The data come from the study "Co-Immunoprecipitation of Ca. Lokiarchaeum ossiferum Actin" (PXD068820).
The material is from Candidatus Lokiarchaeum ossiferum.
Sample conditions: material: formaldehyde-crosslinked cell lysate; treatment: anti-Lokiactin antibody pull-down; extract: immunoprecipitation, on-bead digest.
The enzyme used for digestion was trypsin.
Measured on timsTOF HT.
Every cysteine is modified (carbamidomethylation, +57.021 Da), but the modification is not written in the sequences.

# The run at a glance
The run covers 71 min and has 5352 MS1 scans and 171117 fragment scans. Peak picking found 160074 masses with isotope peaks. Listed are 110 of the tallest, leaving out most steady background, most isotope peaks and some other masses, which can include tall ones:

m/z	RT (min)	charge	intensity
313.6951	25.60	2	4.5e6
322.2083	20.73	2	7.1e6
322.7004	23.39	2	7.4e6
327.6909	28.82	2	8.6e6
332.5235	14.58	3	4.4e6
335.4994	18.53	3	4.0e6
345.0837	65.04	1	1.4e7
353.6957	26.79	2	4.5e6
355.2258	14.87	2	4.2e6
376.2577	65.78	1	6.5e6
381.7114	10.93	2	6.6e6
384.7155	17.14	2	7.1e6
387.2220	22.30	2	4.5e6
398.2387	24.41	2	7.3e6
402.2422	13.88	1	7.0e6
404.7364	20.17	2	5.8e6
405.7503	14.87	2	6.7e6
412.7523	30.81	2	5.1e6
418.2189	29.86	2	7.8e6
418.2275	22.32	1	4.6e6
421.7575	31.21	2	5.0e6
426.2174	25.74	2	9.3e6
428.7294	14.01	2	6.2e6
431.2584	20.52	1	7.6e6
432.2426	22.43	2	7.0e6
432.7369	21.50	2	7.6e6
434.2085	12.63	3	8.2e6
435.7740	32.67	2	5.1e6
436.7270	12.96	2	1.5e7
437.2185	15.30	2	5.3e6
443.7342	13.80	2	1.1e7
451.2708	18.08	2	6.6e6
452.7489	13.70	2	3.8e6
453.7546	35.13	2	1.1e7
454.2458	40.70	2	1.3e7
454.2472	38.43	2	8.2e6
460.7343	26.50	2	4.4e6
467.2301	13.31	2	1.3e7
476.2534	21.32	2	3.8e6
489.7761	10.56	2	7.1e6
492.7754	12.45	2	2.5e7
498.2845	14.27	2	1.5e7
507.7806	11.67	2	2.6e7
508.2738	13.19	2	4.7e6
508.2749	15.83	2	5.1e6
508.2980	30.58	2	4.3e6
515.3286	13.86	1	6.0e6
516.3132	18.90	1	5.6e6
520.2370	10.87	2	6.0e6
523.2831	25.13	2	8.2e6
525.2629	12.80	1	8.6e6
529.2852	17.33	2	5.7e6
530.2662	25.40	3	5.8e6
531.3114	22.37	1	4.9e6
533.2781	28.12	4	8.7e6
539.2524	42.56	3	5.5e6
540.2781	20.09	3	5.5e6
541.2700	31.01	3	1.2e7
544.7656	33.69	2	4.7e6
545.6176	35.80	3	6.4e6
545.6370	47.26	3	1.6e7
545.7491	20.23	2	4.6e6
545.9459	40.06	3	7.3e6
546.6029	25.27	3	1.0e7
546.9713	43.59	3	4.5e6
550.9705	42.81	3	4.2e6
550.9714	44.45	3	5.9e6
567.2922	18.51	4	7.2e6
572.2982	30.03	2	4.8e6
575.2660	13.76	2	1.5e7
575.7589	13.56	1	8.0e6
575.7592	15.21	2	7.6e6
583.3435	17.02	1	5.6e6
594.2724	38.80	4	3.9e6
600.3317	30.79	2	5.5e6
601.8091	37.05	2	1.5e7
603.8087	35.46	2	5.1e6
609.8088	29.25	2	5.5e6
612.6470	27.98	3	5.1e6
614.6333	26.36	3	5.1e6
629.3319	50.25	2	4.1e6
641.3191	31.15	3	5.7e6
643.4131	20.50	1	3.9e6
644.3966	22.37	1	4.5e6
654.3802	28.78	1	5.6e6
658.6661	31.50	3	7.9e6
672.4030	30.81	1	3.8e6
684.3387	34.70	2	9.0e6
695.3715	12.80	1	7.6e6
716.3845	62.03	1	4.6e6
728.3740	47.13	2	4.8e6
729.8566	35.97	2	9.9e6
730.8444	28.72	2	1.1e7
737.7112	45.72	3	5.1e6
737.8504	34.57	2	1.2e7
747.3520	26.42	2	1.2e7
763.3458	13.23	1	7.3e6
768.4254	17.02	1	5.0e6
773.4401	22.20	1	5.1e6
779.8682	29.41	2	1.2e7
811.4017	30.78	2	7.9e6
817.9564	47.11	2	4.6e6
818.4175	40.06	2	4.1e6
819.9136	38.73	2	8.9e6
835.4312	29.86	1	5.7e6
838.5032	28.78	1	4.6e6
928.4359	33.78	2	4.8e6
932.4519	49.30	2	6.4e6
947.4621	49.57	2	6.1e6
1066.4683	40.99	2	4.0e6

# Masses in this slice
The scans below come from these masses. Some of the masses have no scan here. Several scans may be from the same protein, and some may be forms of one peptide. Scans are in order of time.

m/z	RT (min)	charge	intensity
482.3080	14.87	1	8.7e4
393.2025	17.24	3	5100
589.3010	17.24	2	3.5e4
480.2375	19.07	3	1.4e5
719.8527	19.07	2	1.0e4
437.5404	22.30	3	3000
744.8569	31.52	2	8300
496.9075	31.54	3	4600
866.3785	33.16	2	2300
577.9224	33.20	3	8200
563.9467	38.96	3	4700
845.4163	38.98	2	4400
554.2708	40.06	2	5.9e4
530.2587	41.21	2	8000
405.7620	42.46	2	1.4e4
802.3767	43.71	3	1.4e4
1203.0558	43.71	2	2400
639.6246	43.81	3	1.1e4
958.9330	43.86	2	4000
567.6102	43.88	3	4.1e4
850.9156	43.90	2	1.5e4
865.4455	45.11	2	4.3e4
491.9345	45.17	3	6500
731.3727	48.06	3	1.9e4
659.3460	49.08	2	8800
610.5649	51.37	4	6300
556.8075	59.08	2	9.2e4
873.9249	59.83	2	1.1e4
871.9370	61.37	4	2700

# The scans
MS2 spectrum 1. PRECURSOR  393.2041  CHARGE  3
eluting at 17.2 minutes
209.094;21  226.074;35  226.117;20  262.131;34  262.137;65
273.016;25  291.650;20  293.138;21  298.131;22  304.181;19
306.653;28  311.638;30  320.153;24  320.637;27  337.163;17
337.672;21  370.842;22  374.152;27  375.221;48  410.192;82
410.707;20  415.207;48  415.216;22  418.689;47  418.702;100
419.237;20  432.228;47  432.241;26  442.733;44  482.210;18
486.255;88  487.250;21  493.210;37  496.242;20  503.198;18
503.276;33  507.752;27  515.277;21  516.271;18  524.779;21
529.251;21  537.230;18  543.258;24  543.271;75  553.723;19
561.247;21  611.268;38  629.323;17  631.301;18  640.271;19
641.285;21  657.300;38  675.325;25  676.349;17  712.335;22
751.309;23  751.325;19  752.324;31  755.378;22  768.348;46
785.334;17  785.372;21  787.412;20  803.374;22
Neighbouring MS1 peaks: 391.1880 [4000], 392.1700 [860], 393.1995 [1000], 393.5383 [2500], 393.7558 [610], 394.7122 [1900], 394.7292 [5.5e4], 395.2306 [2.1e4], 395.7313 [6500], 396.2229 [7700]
Fragment matches: 262.137 (y2) | 375.221 (y3) | 503.276 (y4) | 524.779 (y8++) | 675.325 (b5) | 803.374 (b6) | 486.255 (y4-NH3) | 442.733 (y7-NH3++) | 516.271 (y8-NH3++) | 415.207 (b3-H2O) | 543.271 (b4-H2O) | 657.300 (b5-H2O) | 785.372 (b6-H2O)
Plausible peptides:
1. EFRQNQIDK	0.95

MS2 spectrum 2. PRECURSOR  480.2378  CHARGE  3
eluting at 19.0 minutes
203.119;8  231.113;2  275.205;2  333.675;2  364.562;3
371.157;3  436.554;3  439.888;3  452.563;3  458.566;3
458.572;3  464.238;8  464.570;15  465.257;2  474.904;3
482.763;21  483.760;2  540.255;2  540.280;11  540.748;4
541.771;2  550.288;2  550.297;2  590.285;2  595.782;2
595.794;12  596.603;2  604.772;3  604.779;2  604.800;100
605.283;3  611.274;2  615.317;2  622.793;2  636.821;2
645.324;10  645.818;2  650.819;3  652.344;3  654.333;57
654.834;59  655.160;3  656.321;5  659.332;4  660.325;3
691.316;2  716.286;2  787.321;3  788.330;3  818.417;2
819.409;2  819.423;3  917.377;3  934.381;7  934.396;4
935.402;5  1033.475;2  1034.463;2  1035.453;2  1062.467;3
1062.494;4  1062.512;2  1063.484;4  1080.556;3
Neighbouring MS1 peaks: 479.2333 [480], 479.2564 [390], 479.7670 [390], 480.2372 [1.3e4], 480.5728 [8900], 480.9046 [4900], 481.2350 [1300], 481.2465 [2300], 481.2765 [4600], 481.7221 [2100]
Fragment matches: 275.205 (y2) | 482.763 (y8++) | 540.280 (y9++) | 604.800 (y10++) | 654.333 (y11++) | 436.554 (y11+++) | 231.113 (b2) | 1062.512 (y9-NH3) | 595.794 (y10-H2O++) | 645.324 (y11-H2O++) | 645.818 (y11-NH3++) | 203.119 (a2) | 654.834 (y11++ iso1)
Plausible peptides:
1. MVEDEREGAFKK	0.90

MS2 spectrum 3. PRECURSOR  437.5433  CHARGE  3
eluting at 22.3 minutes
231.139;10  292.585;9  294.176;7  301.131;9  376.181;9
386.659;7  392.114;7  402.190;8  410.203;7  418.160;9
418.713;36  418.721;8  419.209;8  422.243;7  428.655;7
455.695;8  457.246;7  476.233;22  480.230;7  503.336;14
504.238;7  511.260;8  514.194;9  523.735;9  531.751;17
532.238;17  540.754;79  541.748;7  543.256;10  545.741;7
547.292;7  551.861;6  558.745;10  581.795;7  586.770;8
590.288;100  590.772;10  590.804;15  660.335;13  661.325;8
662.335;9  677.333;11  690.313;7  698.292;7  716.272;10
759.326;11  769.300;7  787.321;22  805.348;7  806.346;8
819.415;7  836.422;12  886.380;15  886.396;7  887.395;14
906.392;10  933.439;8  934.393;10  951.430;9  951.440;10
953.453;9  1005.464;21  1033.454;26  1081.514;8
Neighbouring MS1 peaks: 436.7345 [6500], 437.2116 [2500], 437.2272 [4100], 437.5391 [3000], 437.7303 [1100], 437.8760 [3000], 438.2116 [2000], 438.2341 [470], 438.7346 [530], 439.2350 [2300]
Relative to scan 2, this peptide measures about 128.08 Da lighter. Shifted by that mass, divided by the ion's charge: scan 2's y8++ to 418.713 (y7++ here), y9++ to 476.233 (y8++ here), y10++ to 540.754 (y9++ here), y11++ to 590.288 (y10++ here).
Fragment matches: 294.176 (y2) | 422.243 (y4) | 836.422 (y7) | 418.713 (y7++) | 951.440 (y8) | 476.233 (y8++) | 540.754 (y9++) | 590.288 (y10++) | 819.415 (y7-NH3) | 410.203 (y7-NH3++) | 933.439 (y8-H2O) | 531.751 (y9-H2O++) | 532.238 (y9-NH3++)
Plausible peptides:
1. MVEDEREGAFK	0.98

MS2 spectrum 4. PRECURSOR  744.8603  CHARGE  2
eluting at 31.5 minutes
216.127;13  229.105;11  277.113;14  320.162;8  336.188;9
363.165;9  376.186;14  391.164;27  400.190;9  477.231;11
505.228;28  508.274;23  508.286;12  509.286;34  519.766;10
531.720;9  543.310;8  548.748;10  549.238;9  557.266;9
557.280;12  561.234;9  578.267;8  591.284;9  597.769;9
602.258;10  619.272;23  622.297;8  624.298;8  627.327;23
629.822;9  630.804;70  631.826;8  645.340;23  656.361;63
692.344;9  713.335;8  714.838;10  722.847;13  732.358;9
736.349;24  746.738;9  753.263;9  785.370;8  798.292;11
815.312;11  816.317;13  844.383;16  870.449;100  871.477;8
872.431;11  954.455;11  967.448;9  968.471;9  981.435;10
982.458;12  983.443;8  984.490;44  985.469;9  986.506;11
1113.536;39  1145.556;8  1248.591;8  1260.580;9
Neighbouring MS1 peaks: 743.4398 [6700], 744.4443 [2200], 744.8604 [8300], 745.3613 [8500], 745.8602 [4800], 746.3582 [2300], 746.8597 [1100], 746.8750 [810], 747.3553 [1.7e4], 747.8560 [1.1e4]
Fragment matches: 508.274 (y4) | 645.340 (y5) | 870.449 (y7) | 984.490 (y8) | 1113.536 (y9) | 557.266 (y9++) | 1260.580 (y10) | 630.804 (y10++) | 376.186 (b3) | 505.228 (b4) | 619.272 (b5) | 844.383 (b7) | 981.435 (b8) | 627.327 (y5-H2O) | 967.448 (y8-NH3) | 548.748 (y9-NH3++) | 622.297 (y10-NH3++) | 602.258 (b5-NH3) | 477.231 (a4) | 736.349 (precursor-NH3++) | 391.164 (internal FEN)
Plausible peptides:
1. DIFENPQHPYTK	0.99

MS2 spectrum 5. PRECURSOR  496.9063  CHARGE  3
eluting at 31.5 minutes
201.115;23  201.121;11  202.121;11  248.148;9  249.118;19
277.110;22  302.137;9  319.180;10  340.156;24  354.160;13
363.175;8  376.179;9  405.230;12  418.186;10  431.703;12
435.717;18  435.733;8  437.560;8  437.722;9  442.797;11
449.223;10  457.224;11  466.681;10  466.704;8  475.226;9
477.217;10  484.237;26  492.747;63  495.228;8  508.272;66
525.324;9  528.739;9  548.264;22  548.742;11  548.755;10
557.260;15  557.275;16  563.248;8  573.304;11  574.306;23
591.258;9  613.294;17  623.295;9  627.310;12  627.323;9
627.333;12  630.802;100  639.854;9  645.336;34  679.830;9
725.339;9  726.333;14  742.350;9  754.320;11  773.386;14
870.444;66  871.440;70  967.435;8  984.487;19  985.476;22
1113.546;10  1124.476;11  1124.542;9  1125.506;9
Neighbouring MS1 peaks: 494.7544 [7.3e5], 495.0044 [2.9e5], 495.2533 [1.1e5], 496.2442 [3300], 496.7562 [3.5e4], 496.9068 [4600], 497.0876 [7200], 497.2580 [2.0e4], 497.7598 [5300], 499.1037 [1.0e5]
The same neutral mass as scan 4, in a different charge state and at about the same time. The peaks in common include scan 4's y4, y5, y7, y8, y9, y9++ and y10++.
Fragment matches: 508.272 (y4) | 645.336 (y5) | 773.386 (y6) | 870.444 (y7) | 435.733 (y7++) | 984.487 (y8) | 492.747 (y8++) | 1113.546 (y9) | 557.275 (y9++) | 630.802 (y10++) | 627.323 (y5-H2O) | 484.237 (y8-NH3++) | 548.264 (y9-H2O++) | 548.755 (y9-NH3++) | 201.121 (a2) | 363.175 (internal PQH) | 477.217 (internal NPQH) | 623.295 (internal PQHPY) | 871.440 (y7 iso1)
Plausible peptides:
1. DIFENPQHPYTK	0.99

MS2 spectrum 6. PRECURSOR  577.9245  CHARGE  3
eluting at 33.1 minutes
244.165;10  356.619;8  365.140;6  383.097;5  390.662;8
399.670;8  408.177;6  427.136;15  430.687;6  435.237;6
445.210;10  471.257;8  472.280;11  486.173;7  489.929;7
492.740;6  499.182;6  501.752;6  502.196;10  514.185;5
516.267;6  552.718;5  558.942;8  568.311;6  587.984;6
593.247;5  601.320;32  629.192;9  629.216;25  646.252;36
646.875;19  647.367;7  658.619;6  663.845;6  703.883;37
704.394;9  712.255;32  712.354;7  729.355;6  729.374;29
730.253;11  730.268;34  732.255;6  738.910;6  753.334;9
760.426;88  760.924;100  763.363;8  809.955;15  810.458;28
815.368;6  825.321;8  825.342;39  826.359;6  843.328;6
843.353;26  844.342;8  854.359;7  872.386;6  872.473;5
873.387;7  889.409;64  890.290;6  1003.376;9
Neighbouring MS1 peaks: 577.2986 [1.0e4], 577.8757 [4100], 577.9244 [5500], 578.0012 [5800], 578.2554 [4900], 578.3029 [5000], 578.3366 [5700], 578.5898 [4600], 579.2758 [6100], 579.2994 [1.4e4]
Fragment matches: 244.165 (y2) | 472.280 (y4) | 601.320 (y5) | 729.374 (y6) | 889.409 (y7) | 445.210 (y7++) | 501.752 (y8++) | 427.136 (b3) | 629.216 (b5) | 730.268 (b6) | 843.353 (b7) | 1003.376 (b8) | 502.196 (b8++) | 712.354 (y6-NH3) | 872.386 (y7-NH3) | 492.740 (y8-H2O++) | 712.255 (b6-H2O) | 825.342 (b7-H2O)
Plausible peptides:
1. CEHAMTICQEIDPK	0.99

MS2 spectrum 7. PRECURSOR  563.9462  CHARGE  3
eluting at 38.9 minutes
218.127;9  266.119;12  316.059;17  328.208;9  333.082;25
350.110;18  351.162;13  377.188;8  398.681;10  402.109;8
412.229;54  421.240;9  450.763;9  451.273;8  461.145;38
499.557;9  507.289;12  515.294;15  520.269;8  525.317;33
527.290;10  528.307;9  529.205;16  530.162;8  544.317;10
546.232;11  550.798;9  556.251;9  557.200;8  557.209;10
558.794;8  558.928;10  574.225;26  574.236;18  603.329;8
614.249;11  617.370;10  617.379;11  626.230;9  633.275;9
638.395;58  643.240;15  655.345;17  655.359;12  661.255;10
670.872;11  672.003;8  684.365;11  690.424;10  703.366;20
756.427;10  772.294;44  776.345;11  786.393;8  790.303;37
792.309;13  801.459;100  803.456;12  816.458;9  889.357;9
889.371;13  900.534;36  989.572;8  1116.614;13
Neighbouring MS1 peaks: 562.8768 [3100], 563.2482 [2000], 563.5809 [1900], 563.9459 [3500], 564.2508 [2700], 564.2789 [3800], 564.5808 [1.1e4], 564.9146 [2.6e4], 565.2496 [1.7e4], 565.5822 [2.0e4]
Fragment matches: 412.229 (y3) | 525.317 (y4) | 638.395 (y5) | 801.459 (y6) | 900.534 (y7) | 450.763 (y7++) | 515.294 (y8++) | 1116.614 (y9) | 333.082 (b3) | 461.145 (b4) | 574.225 (b5) | 661.255 (b6) | 790.303 (b7) | 889.371 (b8) | 670.872 (y11-NH3++) | 557.200 (b5-NH3) | 643.240 (b6-H2O) | 772.294 (b7-H2O) | 546.232 (a5)
Plausible peptides:
1. CGDQLSEVYLIHQK	0.99

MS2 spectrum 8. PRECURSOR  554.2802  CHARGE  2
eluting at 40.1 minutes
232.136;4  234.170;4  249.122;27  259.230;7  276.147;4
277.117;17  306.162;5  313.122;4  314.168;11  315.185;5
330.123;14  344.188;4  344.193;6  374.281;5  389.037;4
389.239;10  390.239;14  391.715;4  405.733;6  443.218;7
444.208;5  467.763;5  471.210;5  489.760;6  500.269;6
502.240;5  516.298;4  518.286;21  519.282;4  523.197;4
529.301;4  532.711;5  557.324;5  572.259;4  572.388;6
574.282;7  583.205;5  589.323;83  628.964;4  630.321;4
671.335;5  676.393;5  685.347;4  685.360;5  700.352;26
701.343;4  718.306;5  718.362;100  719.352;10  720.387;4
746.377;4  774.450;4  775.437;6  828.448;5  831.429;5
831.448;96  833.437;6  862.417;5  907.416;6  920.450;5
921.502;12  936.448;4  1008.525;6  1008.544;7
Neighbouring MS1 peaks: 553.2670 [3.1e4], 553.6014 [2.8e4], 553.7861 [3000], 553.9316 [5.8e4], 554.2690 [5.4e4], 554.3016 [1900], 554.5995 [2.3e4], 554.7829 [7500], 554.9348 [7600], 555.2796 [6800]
Fragment matches: 389.239 (y3) | 518.286 (y4) | 589.323 (y5) | 718.362 (y6) | 831.448 (y7) | 489.760 (y8++) | 277.117 (b2) | 500.269 (y4-H2O) | 700.352 (y6-H2O) | 701.343 (y6-NH3) | 249.122 (a2) | 314.168 (internal LEA)
Plausible peptides:
1. EFLEAELEK	0.99

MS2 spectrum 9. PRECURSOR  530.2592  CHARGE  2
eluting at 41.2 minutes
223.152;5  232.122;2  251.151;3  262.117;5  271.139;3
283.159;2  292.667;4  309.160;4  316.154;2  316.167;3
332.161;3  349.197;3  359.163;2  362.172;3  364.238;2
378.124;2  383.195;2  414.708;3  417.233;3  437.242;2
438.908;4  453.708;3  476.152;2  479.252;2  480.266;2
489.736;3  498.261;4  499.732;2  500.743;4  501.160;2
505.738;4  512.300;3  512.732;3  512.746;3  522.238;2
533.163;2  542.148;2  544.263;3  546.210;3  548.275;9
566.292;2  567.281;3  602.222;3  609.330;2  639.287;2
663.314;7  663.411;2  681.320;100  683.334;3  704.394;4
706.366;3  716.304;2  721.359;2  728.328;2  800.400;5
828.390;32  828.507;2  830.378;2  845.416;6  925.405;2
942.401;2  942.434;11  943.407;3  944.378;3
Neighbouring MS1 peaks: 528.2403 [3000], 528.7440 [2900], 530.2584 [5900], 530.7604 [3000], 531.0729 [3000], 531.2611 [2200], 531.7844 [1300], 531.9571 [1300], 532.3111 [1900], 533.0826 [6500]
Fragment matches: 251.151 (b2) | 364.238 (b3) | 566.292 (b5) | 681.320 (b6) | 828.390 (b7) | 942.434 (b8) | 362.172 (y3-NH3) | 663.314 (b6-H2O) | 332.161 (b6-H2O++) | 925.405 (b8-NH3) | 223.152 (a2) | 800.400 (a7) | 262.117 (internal FN) | 316.154 (internal IDS)
Plausible peptides:
1. HIIDSDFNV	0.99

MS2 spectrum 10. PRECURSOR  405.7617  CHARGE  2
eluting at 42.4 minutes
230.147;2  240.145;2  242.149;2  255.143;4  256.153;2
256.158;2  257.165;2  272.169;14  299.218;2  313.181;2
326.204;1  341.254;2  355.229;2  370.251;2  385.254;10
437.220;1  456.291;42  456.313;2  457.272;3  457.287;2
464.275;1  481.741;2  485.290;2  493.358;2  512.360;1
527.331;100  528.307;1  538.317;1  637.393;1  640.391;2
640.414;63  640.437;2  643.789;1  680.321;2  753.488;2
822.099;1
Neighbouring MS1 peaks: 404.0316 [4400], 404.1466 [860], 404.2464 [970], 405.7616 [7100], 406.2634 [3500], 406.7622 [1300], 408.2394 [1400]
Fragment matches: 272.169 (y2) | 385.254 (y3) | 456.291 (y4) | 527.331 (y5) | 640.414 (y6) | 753.488 (y7) | 355.229 (b4) | 255.143 (y2-NH3)
Plausible peptides:
1. GLLAAIPR	0.99

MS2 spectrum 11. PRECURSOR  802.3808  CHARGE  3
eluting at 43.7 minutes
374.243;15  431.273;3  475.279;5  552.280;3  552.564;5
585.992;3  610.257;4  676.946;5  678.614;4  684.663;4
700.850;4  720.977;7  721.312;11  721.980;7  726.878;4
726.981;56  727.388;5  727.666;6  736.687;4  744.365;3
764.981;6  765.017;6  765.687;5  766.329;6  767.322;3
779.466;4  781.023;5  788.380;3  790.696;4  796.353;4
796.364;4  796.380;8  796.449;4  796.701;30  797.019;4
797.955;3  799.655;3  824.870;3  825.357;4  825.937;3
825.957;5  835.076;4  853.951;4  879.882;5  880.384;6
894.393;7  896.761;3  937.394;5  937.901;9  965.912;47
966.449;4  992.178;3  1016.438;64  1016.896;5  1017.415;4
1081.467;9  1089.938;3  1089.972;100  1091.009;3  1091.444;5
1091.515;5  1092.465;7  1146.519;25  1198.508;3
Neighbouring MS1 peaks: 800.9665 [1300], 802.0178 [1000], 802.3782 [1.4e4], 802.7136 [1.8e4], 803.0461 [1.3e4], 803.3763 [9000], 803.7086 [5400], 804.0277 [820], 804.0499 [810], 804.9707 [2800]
Fragment matches: 894.393 (y8) | 766.329 (y14++) | 879.882 (y16++) | 937.394 (y17++) | 965.912 (y18++) | 1016.438 (y19++) | 1089.972 (y20++) | 726.981 (y20+++) | 1146.519 (y21++) | 374.243 (b3) | 1081.467 (y20-NH3++) | 744.365 (b7-NH3) | 796.364 (precursor-H2O+++) | 796.701 (precursor-NH3+++) | 880.384 (y16++ iso1) | 937.901 (y17++ iso1)
Plausible peptides:
1. ILFTGDNLNAEHADNSGCMLGR	0.90

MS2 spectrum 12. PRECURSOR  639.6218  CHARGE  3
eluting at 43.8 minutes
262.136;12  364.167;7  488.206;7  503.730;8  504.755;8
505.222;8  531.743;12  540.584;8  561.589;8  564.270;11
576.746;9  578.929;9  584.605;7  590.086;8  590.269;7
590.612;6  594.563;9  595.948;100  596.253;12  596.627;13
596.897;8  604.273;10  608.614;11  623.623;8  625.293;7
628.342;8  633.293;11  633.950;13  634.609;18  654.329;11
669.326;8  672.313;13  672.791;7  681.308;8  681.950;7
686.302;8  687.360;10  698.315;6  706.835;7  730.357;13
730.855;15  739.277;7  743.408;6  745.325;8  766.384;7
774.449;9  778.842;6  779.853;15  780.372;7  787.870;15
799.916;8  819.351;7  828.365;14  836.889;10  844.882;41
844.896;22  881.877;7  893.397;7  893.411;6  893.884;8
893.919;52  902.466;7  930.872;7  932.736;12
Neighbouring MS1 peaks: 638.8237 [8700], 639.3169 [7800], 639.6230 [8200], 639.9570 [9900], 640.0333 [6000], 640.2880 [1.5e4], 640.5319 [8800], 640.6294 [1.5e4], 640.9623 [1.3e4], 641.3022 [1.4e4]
Fragment matches: 262.136 (y2) | 505.222 (y4) | 531.743 (y8++) | 730.357 (y12++) | 787.870 (y13++) | 844.882 (y14++) | 893.411 (y15++) | 576.746 (b10++) | 633.293 (b11++) | 706.835 (b12++) | 828.365 (b14++) | 488.206 (y4-NH3) | 672.313 (y11-NH3++) | 698.315 (b12-NH3++) | 819.351 (b14-H2O++) | 633.950 (precursor-NH3+++) | 730.855 (y12++ iso1)
Plausible peptides:
1. MPNDVQVACHLFNEDK	0.99

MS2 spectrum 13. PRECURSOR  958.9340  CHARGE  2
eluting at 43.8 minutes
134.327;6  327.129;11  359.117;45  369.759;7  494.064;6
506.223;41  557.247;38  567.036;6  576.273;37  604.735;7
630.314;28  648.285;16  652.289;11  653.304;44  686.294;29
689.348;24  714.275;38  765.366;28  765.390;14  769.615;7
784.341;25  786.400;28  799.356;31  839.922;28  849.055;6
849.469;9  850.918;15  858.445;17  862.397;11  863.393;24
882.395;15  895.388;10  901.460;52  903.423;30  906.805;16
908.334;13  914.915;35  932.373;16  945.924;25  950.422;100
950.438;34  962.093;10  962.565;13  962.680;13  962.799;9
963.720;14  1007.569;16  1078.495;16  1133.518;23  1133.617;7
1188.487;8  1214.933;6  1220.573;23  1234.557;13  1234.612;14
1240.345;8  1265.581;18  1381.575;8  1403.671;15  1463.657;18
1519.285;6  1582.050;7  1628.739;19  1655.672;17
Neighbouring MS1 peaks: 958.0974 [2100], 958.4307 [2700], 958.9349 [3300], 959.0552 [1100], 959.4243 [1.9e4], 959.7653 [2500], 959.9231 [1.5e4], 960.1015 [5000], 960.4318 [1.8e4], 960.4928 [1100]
Fragment matches: 652.289 (y5) | 765.366 (y6) | 1133.518 (y9) | 557.247 (b5) | 1265.581 (b11) | 950.422 (precursor-NH3++)
Plausible peptides:
1. MPNDVQVACHLFNEDK	0.90

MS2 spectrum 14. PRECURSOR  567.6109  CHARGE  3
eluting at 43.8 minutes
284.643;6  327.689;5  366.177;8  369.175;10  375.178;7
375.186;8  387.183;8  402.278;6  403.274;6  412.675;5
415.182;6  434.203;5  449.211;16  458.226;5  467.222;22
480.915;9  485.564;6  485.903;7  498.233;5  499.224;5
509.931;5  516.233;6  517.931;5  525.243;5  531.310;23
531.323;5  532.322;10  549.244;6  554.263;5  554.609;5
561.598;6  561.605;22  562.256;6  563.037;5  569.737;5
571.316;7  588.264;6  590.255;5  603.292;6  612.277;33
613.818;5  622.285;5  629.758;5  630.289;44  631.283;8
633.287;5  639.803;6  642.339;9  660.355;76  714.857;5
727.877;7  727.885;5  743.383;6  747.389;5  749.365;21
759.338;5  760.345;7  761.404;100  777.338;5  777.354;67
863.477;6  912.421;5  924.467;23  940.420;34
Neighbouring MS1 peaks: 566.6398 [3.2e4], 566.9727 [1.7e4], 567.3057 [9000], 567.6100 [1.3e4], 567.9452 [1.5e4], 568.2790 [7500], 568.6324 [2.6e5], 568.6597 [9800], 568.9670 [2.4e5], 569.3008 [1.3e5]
Fragment matches: 531.310 (y5) | 660.355 (y6) | 761.404 (y7) | 924.467 (y8) | 366.177 (b3) | 467.222 (b4) | 630.289 (b5) | 777.354 (b6) | 940.420 (b7) | 642.339 (y6-H2O) | 449.211 (b4-H2O) | 612.277 (b5-H2O) | 759.338 (b6-H2O) | 749.365 (a6) | 912.421 (a7) | 561.605 (precursor-H2O+++) | 415.182 (internal EEGV) | 549.244 (internal HTYF)
Plausible peptides:
1. DLHTYFYTEEGVVK	0.99

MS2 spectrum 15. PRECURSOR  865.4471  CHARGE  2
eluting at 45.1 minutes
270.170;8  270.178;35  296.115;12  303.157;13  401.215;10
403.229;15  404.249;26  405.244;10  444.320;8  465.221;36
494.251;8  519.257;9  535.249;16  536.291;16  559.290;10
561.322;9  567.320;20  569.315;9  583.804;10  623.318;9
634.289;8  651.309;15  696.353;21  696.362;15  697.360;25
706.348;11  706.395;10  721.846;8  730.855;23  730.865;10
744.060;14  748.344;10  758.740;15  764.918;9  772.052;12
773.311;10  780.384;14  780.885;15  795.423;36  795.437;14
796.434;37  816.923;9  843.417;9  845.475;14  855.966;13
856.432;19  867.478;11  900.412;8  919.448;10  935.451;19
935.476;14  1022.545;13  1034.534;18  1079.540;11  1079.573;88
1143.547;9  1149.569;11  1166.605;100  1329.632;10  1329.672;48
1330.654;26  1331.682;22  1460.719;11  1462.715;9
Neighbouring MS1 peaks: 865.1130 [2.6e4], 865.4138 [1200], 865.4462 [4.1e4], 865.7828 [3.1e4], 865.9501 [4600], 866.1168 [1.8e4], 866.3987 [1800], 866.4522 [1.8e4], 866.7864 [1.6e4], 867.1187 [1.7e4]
Fragment matches: 404.249 (y4) | 567.320 (y5) | 696.353 (y6) | 795.423 (y7) | 1022.545 (y9) | 1079.573 (y10) | 1166.605 (y11) | 583.804 (y11++) | 1329.672 (y12) | 1460.719 (y13) | 730.855 (y13++) | 780.384 (y14++) | 270.178 (b3) | 401.215 (b4) | 651.309 (b6) | 935.476 (b9) | 1034.534 (b10) | 1149.569 (y11-NH3) | 721.846 (y13-H2O++) | 623.318 (a6) | 856.432 (precursor-H2O++) | 780.885 (y14++ iso1)
Plausible peptides:
1. VAVMYSGNIVEYGTVK	0.99

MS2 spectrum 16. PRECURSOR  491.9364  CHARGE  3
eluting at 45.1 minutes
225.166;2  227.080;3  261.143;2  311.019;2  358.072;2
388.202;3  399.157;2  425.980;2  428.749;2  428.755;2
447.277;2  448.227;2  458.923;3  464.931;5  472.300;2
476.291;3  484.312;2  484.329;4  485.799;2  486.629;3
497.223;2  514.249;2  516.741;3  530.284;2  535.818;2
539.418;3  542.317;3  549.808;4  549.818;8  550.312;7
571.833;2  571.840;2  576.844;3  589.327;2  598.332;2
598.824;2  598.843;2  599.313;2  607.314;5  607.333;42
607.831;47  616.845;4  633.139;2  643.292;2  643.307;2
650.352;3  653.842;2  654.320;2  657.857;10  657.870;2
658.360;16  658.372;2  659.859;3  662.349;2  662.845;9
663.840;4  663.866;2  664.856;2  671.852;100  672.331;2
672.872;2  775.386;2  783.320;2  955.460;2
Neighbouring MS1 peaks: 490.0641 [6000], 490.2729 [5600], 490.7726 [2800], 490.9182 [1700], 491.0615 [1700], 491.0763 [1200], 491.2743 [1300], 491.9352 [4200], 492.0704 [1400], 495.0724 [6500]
Fragment matches: 261.143 (y2) | 484.329 (b4) | 428.755 (b7++) | 549.818 (b9++) | 607.333 (b10++) | 671.852 (b11++) | 650.352 (y11-H2O++) | 476.291 (b8-H2O++) | 598.332 (b10-H2O++) | 598.824 (b10-NH3++) | 662.845 (b11-H2O++) | 607.831 (b10++ iso1)
Plausible peptides:
1. RLTLSERLEDEL	0.90

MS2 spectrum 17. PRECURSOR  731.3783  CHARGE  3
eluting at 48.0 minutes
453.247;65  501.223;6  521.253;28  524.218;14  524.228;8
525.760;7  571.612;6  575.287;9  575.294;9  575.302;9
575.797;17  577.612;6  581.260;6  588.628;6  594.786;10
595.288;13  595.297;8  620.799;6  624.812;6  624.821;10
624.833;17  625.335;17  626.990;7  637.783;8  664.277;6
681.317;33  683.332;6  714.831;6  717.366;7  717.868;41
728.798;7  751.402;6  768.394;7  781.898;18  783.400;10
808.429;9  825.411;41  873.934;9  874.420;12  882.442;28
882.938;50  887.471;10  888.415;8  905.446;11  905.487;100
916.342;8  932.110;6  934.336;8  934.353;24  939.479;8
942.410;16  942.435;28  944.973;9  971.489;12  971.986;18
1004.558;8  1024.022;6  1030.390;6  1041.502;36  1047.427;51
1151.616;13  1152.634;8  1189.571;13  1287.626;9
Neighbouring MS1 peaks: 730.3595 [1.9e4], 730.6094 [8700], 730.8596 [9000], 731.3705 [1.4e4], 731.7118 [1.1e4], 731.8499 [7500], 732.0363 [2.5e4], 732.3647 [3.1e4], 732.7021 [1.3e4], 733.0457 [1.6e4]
Fragment matches: 751.402 (y7) | 808.429 (y8) | 905.487 (y9) | 453.247 (y9++) | 1004.558 (y10) | 1151.616 (y11) | 971.489 (y18++) | 681.317 (b6) | 942.435 (b8) | 1041.502 (b9) | 521.253 (b9++) | 594.786 (b10++) | 1287.626 (b11) | 887.471 (y9-H2O) | 595.288 (b10++ iso1) | 971.986 (y18++ iso1)
Plausible peptides:
1. HIIDSDFNVFVPGHGPVVDK	0.90

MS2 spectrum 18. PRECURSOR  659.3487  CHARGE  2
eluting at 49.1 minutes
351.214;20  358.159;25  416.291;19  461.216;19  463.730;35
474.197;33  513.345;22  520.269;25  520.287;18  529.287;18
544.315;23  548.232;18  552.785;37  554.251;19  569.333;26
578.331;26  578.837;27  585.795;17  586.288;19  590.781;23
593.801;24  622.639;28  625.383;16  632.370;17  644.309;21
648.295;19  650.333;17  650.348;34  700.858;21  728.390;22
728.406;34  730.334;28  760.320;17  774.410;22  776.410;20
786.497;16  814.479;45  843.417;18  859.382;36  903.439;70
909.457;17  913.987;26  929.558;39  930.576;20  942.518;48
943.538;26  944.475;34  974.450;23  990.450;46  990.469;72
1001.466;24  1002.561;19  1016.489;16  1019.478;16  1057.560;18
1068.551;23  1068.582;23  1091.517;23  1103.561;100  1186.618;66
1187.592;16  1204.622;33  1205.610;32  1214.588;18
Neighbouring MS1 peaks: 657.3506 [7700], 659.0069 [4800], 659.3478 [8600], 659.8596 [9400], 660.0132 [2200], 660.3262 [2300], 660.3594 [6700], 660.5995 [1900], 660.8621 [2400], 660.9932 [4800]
Fragment matches: 774.410 (y6) | 903.439 (y7) | 990.469 (y8) | 1103.561 (y9) | 1204.622 (y10) | 942.518 (b8) | 1057.560 (b9) | 529.287 (b9++) | 1186.618 (b10) | 593.801 (b10++) | 358.159 (y3-H2O) | 1187.592 (y10-NH3) | 520.269 (b9-H2O++) | 650.348 (precursor-H2O++)
Plausible peptides:
1. LTLSERLEDEL	0.99

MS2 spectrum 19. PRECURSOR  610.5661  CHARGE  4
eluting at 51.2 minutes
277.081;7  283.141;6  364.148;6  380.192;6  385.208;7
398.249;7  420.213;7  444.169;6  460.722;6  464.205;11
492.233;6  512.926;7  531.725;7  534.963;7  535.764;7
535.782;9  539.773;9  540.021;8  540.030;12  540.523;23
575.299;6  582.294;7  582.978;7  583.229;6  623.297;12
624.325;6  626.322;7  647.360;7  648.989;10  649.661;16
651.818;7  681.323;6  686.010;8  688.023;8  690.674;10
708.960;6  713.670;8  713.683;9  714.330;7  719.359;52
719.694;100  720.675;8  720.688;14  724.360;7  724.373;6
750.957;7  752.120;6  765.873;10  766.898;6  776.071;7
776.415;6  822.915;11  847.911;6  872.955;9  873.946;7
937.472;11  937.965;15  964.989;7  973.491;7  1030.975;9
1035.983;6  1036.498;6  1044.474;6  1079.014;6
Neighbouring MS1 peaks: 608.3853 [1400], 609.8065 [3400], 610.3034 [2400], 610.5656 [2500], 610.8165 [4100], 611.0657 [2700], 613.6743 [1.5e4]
Fragment matches: 492.233 (y9++) | 651.818 (y11++) | 765.873 (y13++) | 872.955 (y15++) | 582.294 (y15+++) | 937.472 (y16++) | 648.989 (y17+++) | 719.359 (y19+++) | 776.071 (y21+++) | 647.360 (b12++) | 719.694 (y19+++ iso1) | 937.965 (y16++ iso1)
Plausible peptides:
1. IGLPNAETLIDRYPHELSGGMR	0.90

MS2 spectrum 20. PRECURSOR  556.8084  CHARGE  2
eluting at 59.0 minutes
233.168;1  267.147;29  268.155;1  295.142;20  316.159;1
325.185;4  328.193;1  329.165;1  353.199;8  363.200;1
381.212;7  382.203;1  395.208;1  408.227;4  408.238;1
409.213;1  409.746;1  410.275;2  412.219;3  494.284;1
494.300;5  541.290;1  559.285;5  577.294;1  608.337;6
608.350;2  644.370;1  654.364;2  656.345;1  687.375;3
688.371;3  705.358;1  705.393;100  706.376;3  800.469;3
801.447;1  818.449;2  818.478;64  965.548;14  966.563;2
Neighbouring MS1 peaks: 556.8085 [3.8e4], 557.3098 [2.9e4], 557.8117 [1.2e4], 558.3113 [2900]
Fragment matches: 381.212 (y3) | 494.300 (y4) | 608.337 (y5) | 705.393 (y6) | 353.199 (y6++) | 818.478 (y7) | 409.746 (y7++) | 965.548 (y8) | 295.142 (b2) | 408.227 (b3) | 363.200 (y3-H2O) | 687.375 (y6-H2O) | 688.371 (y6-NH3) | 800.469 (y7-H2O) | 801.447 (y7-NH3) | 267.147 (a2) | 325.185 (internal LPN) | 412.219 (internal PNIS) | 559.285 (internal PNISF)
Plausible peptides:
1. FFLPNISFK	0.99

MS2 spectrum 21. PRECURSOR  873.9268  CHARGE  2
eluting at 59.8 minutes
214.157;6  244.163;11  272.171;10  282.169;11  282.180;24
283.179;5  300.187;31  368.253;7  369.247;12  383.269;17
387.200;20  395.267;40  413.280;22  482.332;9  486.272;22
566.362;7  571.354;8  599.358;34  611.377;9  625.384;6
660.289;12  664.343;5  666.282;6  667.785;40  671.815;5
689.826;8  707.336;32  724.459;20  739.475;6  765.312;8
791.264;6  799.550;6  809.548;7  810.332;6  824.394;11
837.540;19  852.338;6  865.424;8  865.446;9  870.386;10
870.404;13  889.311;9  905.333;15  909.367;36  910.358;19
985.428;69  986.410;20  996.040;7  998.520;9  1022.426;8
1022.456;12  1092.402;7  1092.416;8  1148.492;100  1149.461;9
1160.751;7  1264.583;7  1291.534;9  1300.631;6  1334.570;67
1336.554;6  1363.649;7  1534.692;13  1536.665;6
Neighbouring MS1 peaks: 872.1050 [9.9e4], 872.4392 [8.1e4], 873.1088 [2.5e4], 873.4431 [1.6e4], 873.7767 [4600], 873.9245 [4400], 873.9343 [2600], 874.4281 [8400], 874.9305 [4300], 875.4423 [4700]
Fragment matches: 244.163 (y2) | 707.336 (y6) | 870.404 (y7) | 985.428 (y8) | 1148.492 (y9) | 1334.570 (y10) | 667.785 (y10++) | 1534.692 (y12) | 824.394 (y13++) | 300.187 (b3) | 413.280 (b4) | 599.358 (b5) | 282.180 (b3-H2O) | 395.267 (b4-H2O) | 865.424 (precursor-NH3++)
Plausible peptides:
1. VISLWYDYFNSDPK	0.99

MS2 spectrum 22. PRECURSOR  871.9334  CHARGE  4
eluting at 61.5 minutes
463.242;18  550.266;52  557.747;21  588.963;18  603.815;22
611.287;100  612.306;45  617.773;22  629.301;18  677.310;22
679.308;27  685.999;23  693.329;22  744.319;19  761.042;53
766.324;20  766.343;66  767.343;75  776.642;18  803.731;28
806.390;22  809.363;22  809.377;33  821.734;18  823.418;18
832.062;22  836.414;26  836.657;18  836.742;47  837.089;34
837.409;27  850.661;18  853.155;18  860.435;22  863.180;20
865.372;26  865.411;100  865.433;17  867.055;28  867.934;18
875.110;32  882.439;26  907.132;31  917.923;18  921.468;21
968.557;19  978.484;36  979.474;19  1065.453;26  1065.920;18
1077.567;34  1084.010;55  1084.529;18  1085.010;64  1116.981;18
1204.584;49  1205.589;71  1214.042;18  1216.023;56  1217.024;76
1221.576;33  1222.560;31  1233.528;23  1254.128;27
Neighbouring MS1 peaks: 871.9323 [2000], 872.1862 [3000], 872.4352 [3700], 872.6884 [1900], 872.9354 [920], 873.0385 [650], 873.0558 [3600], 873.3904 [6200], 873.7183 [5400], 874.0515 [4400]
Fragment matches: 550.266 (y5) | 679.308 (y6) | 766.343 (y7) | 865.411 (y8) | 978.484 (y9) | 1077.567 (y10) | 1084.010 (b20++) | 1204.584 (b22++) | 1254.128 (b23++) | 836.414 (b23+++) | 907.132 (b25+++) | 836.742 (b23+++ iso1)
Plausible peptides:
1. ILVLTHTDGDHIQGM[Oxidation]DAFADLQVIVSESGMQK	0.90

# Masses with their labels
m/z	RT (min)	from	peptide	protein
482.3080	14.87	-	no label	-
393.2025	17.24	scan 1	EFRQNQIDK	Metallo-beta-lactamase domain-containing protein (A0ABY6HPD5)
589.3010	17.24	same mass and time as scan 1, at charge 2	EFRQNQIDK	Metallo-beta-lactamase domain-containing protein (A0ABY6HPD5)
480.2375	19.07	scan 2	MVEDEREGAFKK	Metallo-beta-lactamase domain-containing protein (A0ABY6HPD5)
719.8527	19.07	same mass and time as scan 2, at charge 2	MVEDEREGAFKK	Metallo-beta-lactamase domain-containing protein (A0ABY6HPD5)
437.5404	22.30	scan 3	MVEDEREGAFK	Metallo-beta-lactamase domain-containing protein (A0ABY6HPD5)
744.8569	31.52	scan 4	DIFENPQHPYTK	Vitamin B12 import ATP-binding protein BtuD (A0ABY6HLQ3)
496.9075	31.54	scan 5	DIFENPQHPYTK	Vitamin B12 import ATP-binding protein BtuD (A0ABY6HLQ3)
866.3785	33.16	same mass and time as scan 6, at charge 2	CEHAMTICQEIDPK	Vitamin B12 import ATP-binding protein BtuD (A0ABY6HLQ3)
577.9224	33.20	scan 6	CEHAMTICQEIDPK	Vitamin B12 import ATP-binding protein BtuD (A0ABY6HLQ3)
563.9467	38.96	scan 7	CGDQLSEVYLIHQK	Vitamin B12 import ATP-binding protein BtuD (A0ABY6HLQ3)
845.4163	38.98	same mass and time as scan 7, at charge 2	CGDQLSEVYLIHQK	Vitamin B12 import ATP-binding protein BtuD (A0ABY6HLQ3)
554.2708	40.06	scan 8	EFLEAELEK	Vitamin B12 import ATP-binding protein BtuD (A0ABY6HLQ3)
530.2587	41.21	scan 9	HIIDSDFNV	Metallo-beta-lactamase domain-containing protein (A0ABY6HPD5)
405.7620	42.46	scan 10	GLLAAIPR	Vitamin B12 import ATP-binding protein BtuD (A0ABY6HLQ3)
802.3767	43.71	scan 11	ILFTGDNLNAEHADNSGCMLGR	Metallo-beta-lactamase domain-containing protein (A0ABY6HPD5)
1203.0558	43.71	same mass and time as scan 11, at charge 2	ILFTGDNLNAEHADNSGCMLGR	Metallo-beta-lactamase domain-containing protein (A0ABY6HPD5)
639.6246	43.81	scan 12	MPNDVQVACHLFNEDK	Vitamin B12 import ATP-binding protein BtuD (A0ABY6HLQ3)
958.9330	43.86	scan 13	MPNDVQVACHLFNEDK	Vitamin B12 import ATP-binding protein BtuD (A0ABY6HLQ3)
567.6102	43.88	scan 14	DLHTYFYTEEGVVK	Vitamin B12 import ATP-binding protein BtuD (A0ABY6HLQ3)
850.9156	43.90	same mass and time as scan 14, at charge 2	DLHTYFYTEEGVVK	Vitamin B12 import ATP-binding protein BtuD (A0ABY6HLQ3)
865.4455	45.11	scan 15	VAVMYSGNIVEYGTVK	Vitamin B12 import ATP-binding protein BtuD (A0ABY6HLQ3)
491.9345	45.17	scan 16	RLTLSERLEDEL	Vitamin B12 import ATP-binding protein BtuD (A0ABY6HLQ3)
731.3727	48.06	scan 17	HIIDSDFNVFVPGHGPVVDK	Metallo-beta-lactamase domain-containing protein (A0ABY6HPD5)
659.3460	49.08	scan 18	LTLSERLEDEL	Vitamin B12 import ATP-binding protein BtuD (A0ABY6HLQ3)
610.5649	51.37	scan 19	IGLPNAETLIDRYPHELSGGMR	Vitamin B12 import ATP-binding protein BtuD (A0ABY6HLQ3)
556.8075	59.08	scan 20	FFLPNISFK	Metallo-beta-lactamase domain-containing protein (A0ABY6HPD5)
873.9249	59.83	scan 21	VISLWYDYFNSDPK	Metallo-beta-lactamase domain-containing protein (A0ABY6HPD5)
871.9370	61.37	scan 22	ILVLTHTDGDHIQGM[Oxidation]DAFADLQVIVSESGMQK	Metallo-beta-lactamase domain-containing protein (A0ABY6HPD5)

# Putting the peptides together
- Scans 1, 2, 3, 9, 11, 17, 20, 21 and 22: 9 peptides of Metallo-beta-lactamase domain-containing protein (NEF87_001675, A0ABY6HPD5). These scans cover residues 68-120, 149-157, 196-217, 227-246 and 297-310 of its 312 residues.
- Scans 4, 5, 6, 7, 8, 10, 12, 13, 14, 15, 16, 18 and 19: 11 peptides of Vitamin B12 import ATP-binding protein BtuD (NEF87_000726, A0ABY6HLQ3). These scans cover residues 15-28, 115-137, 199-220, 285-320, 353-366, 370-385 and 393-404 of its 404 residues.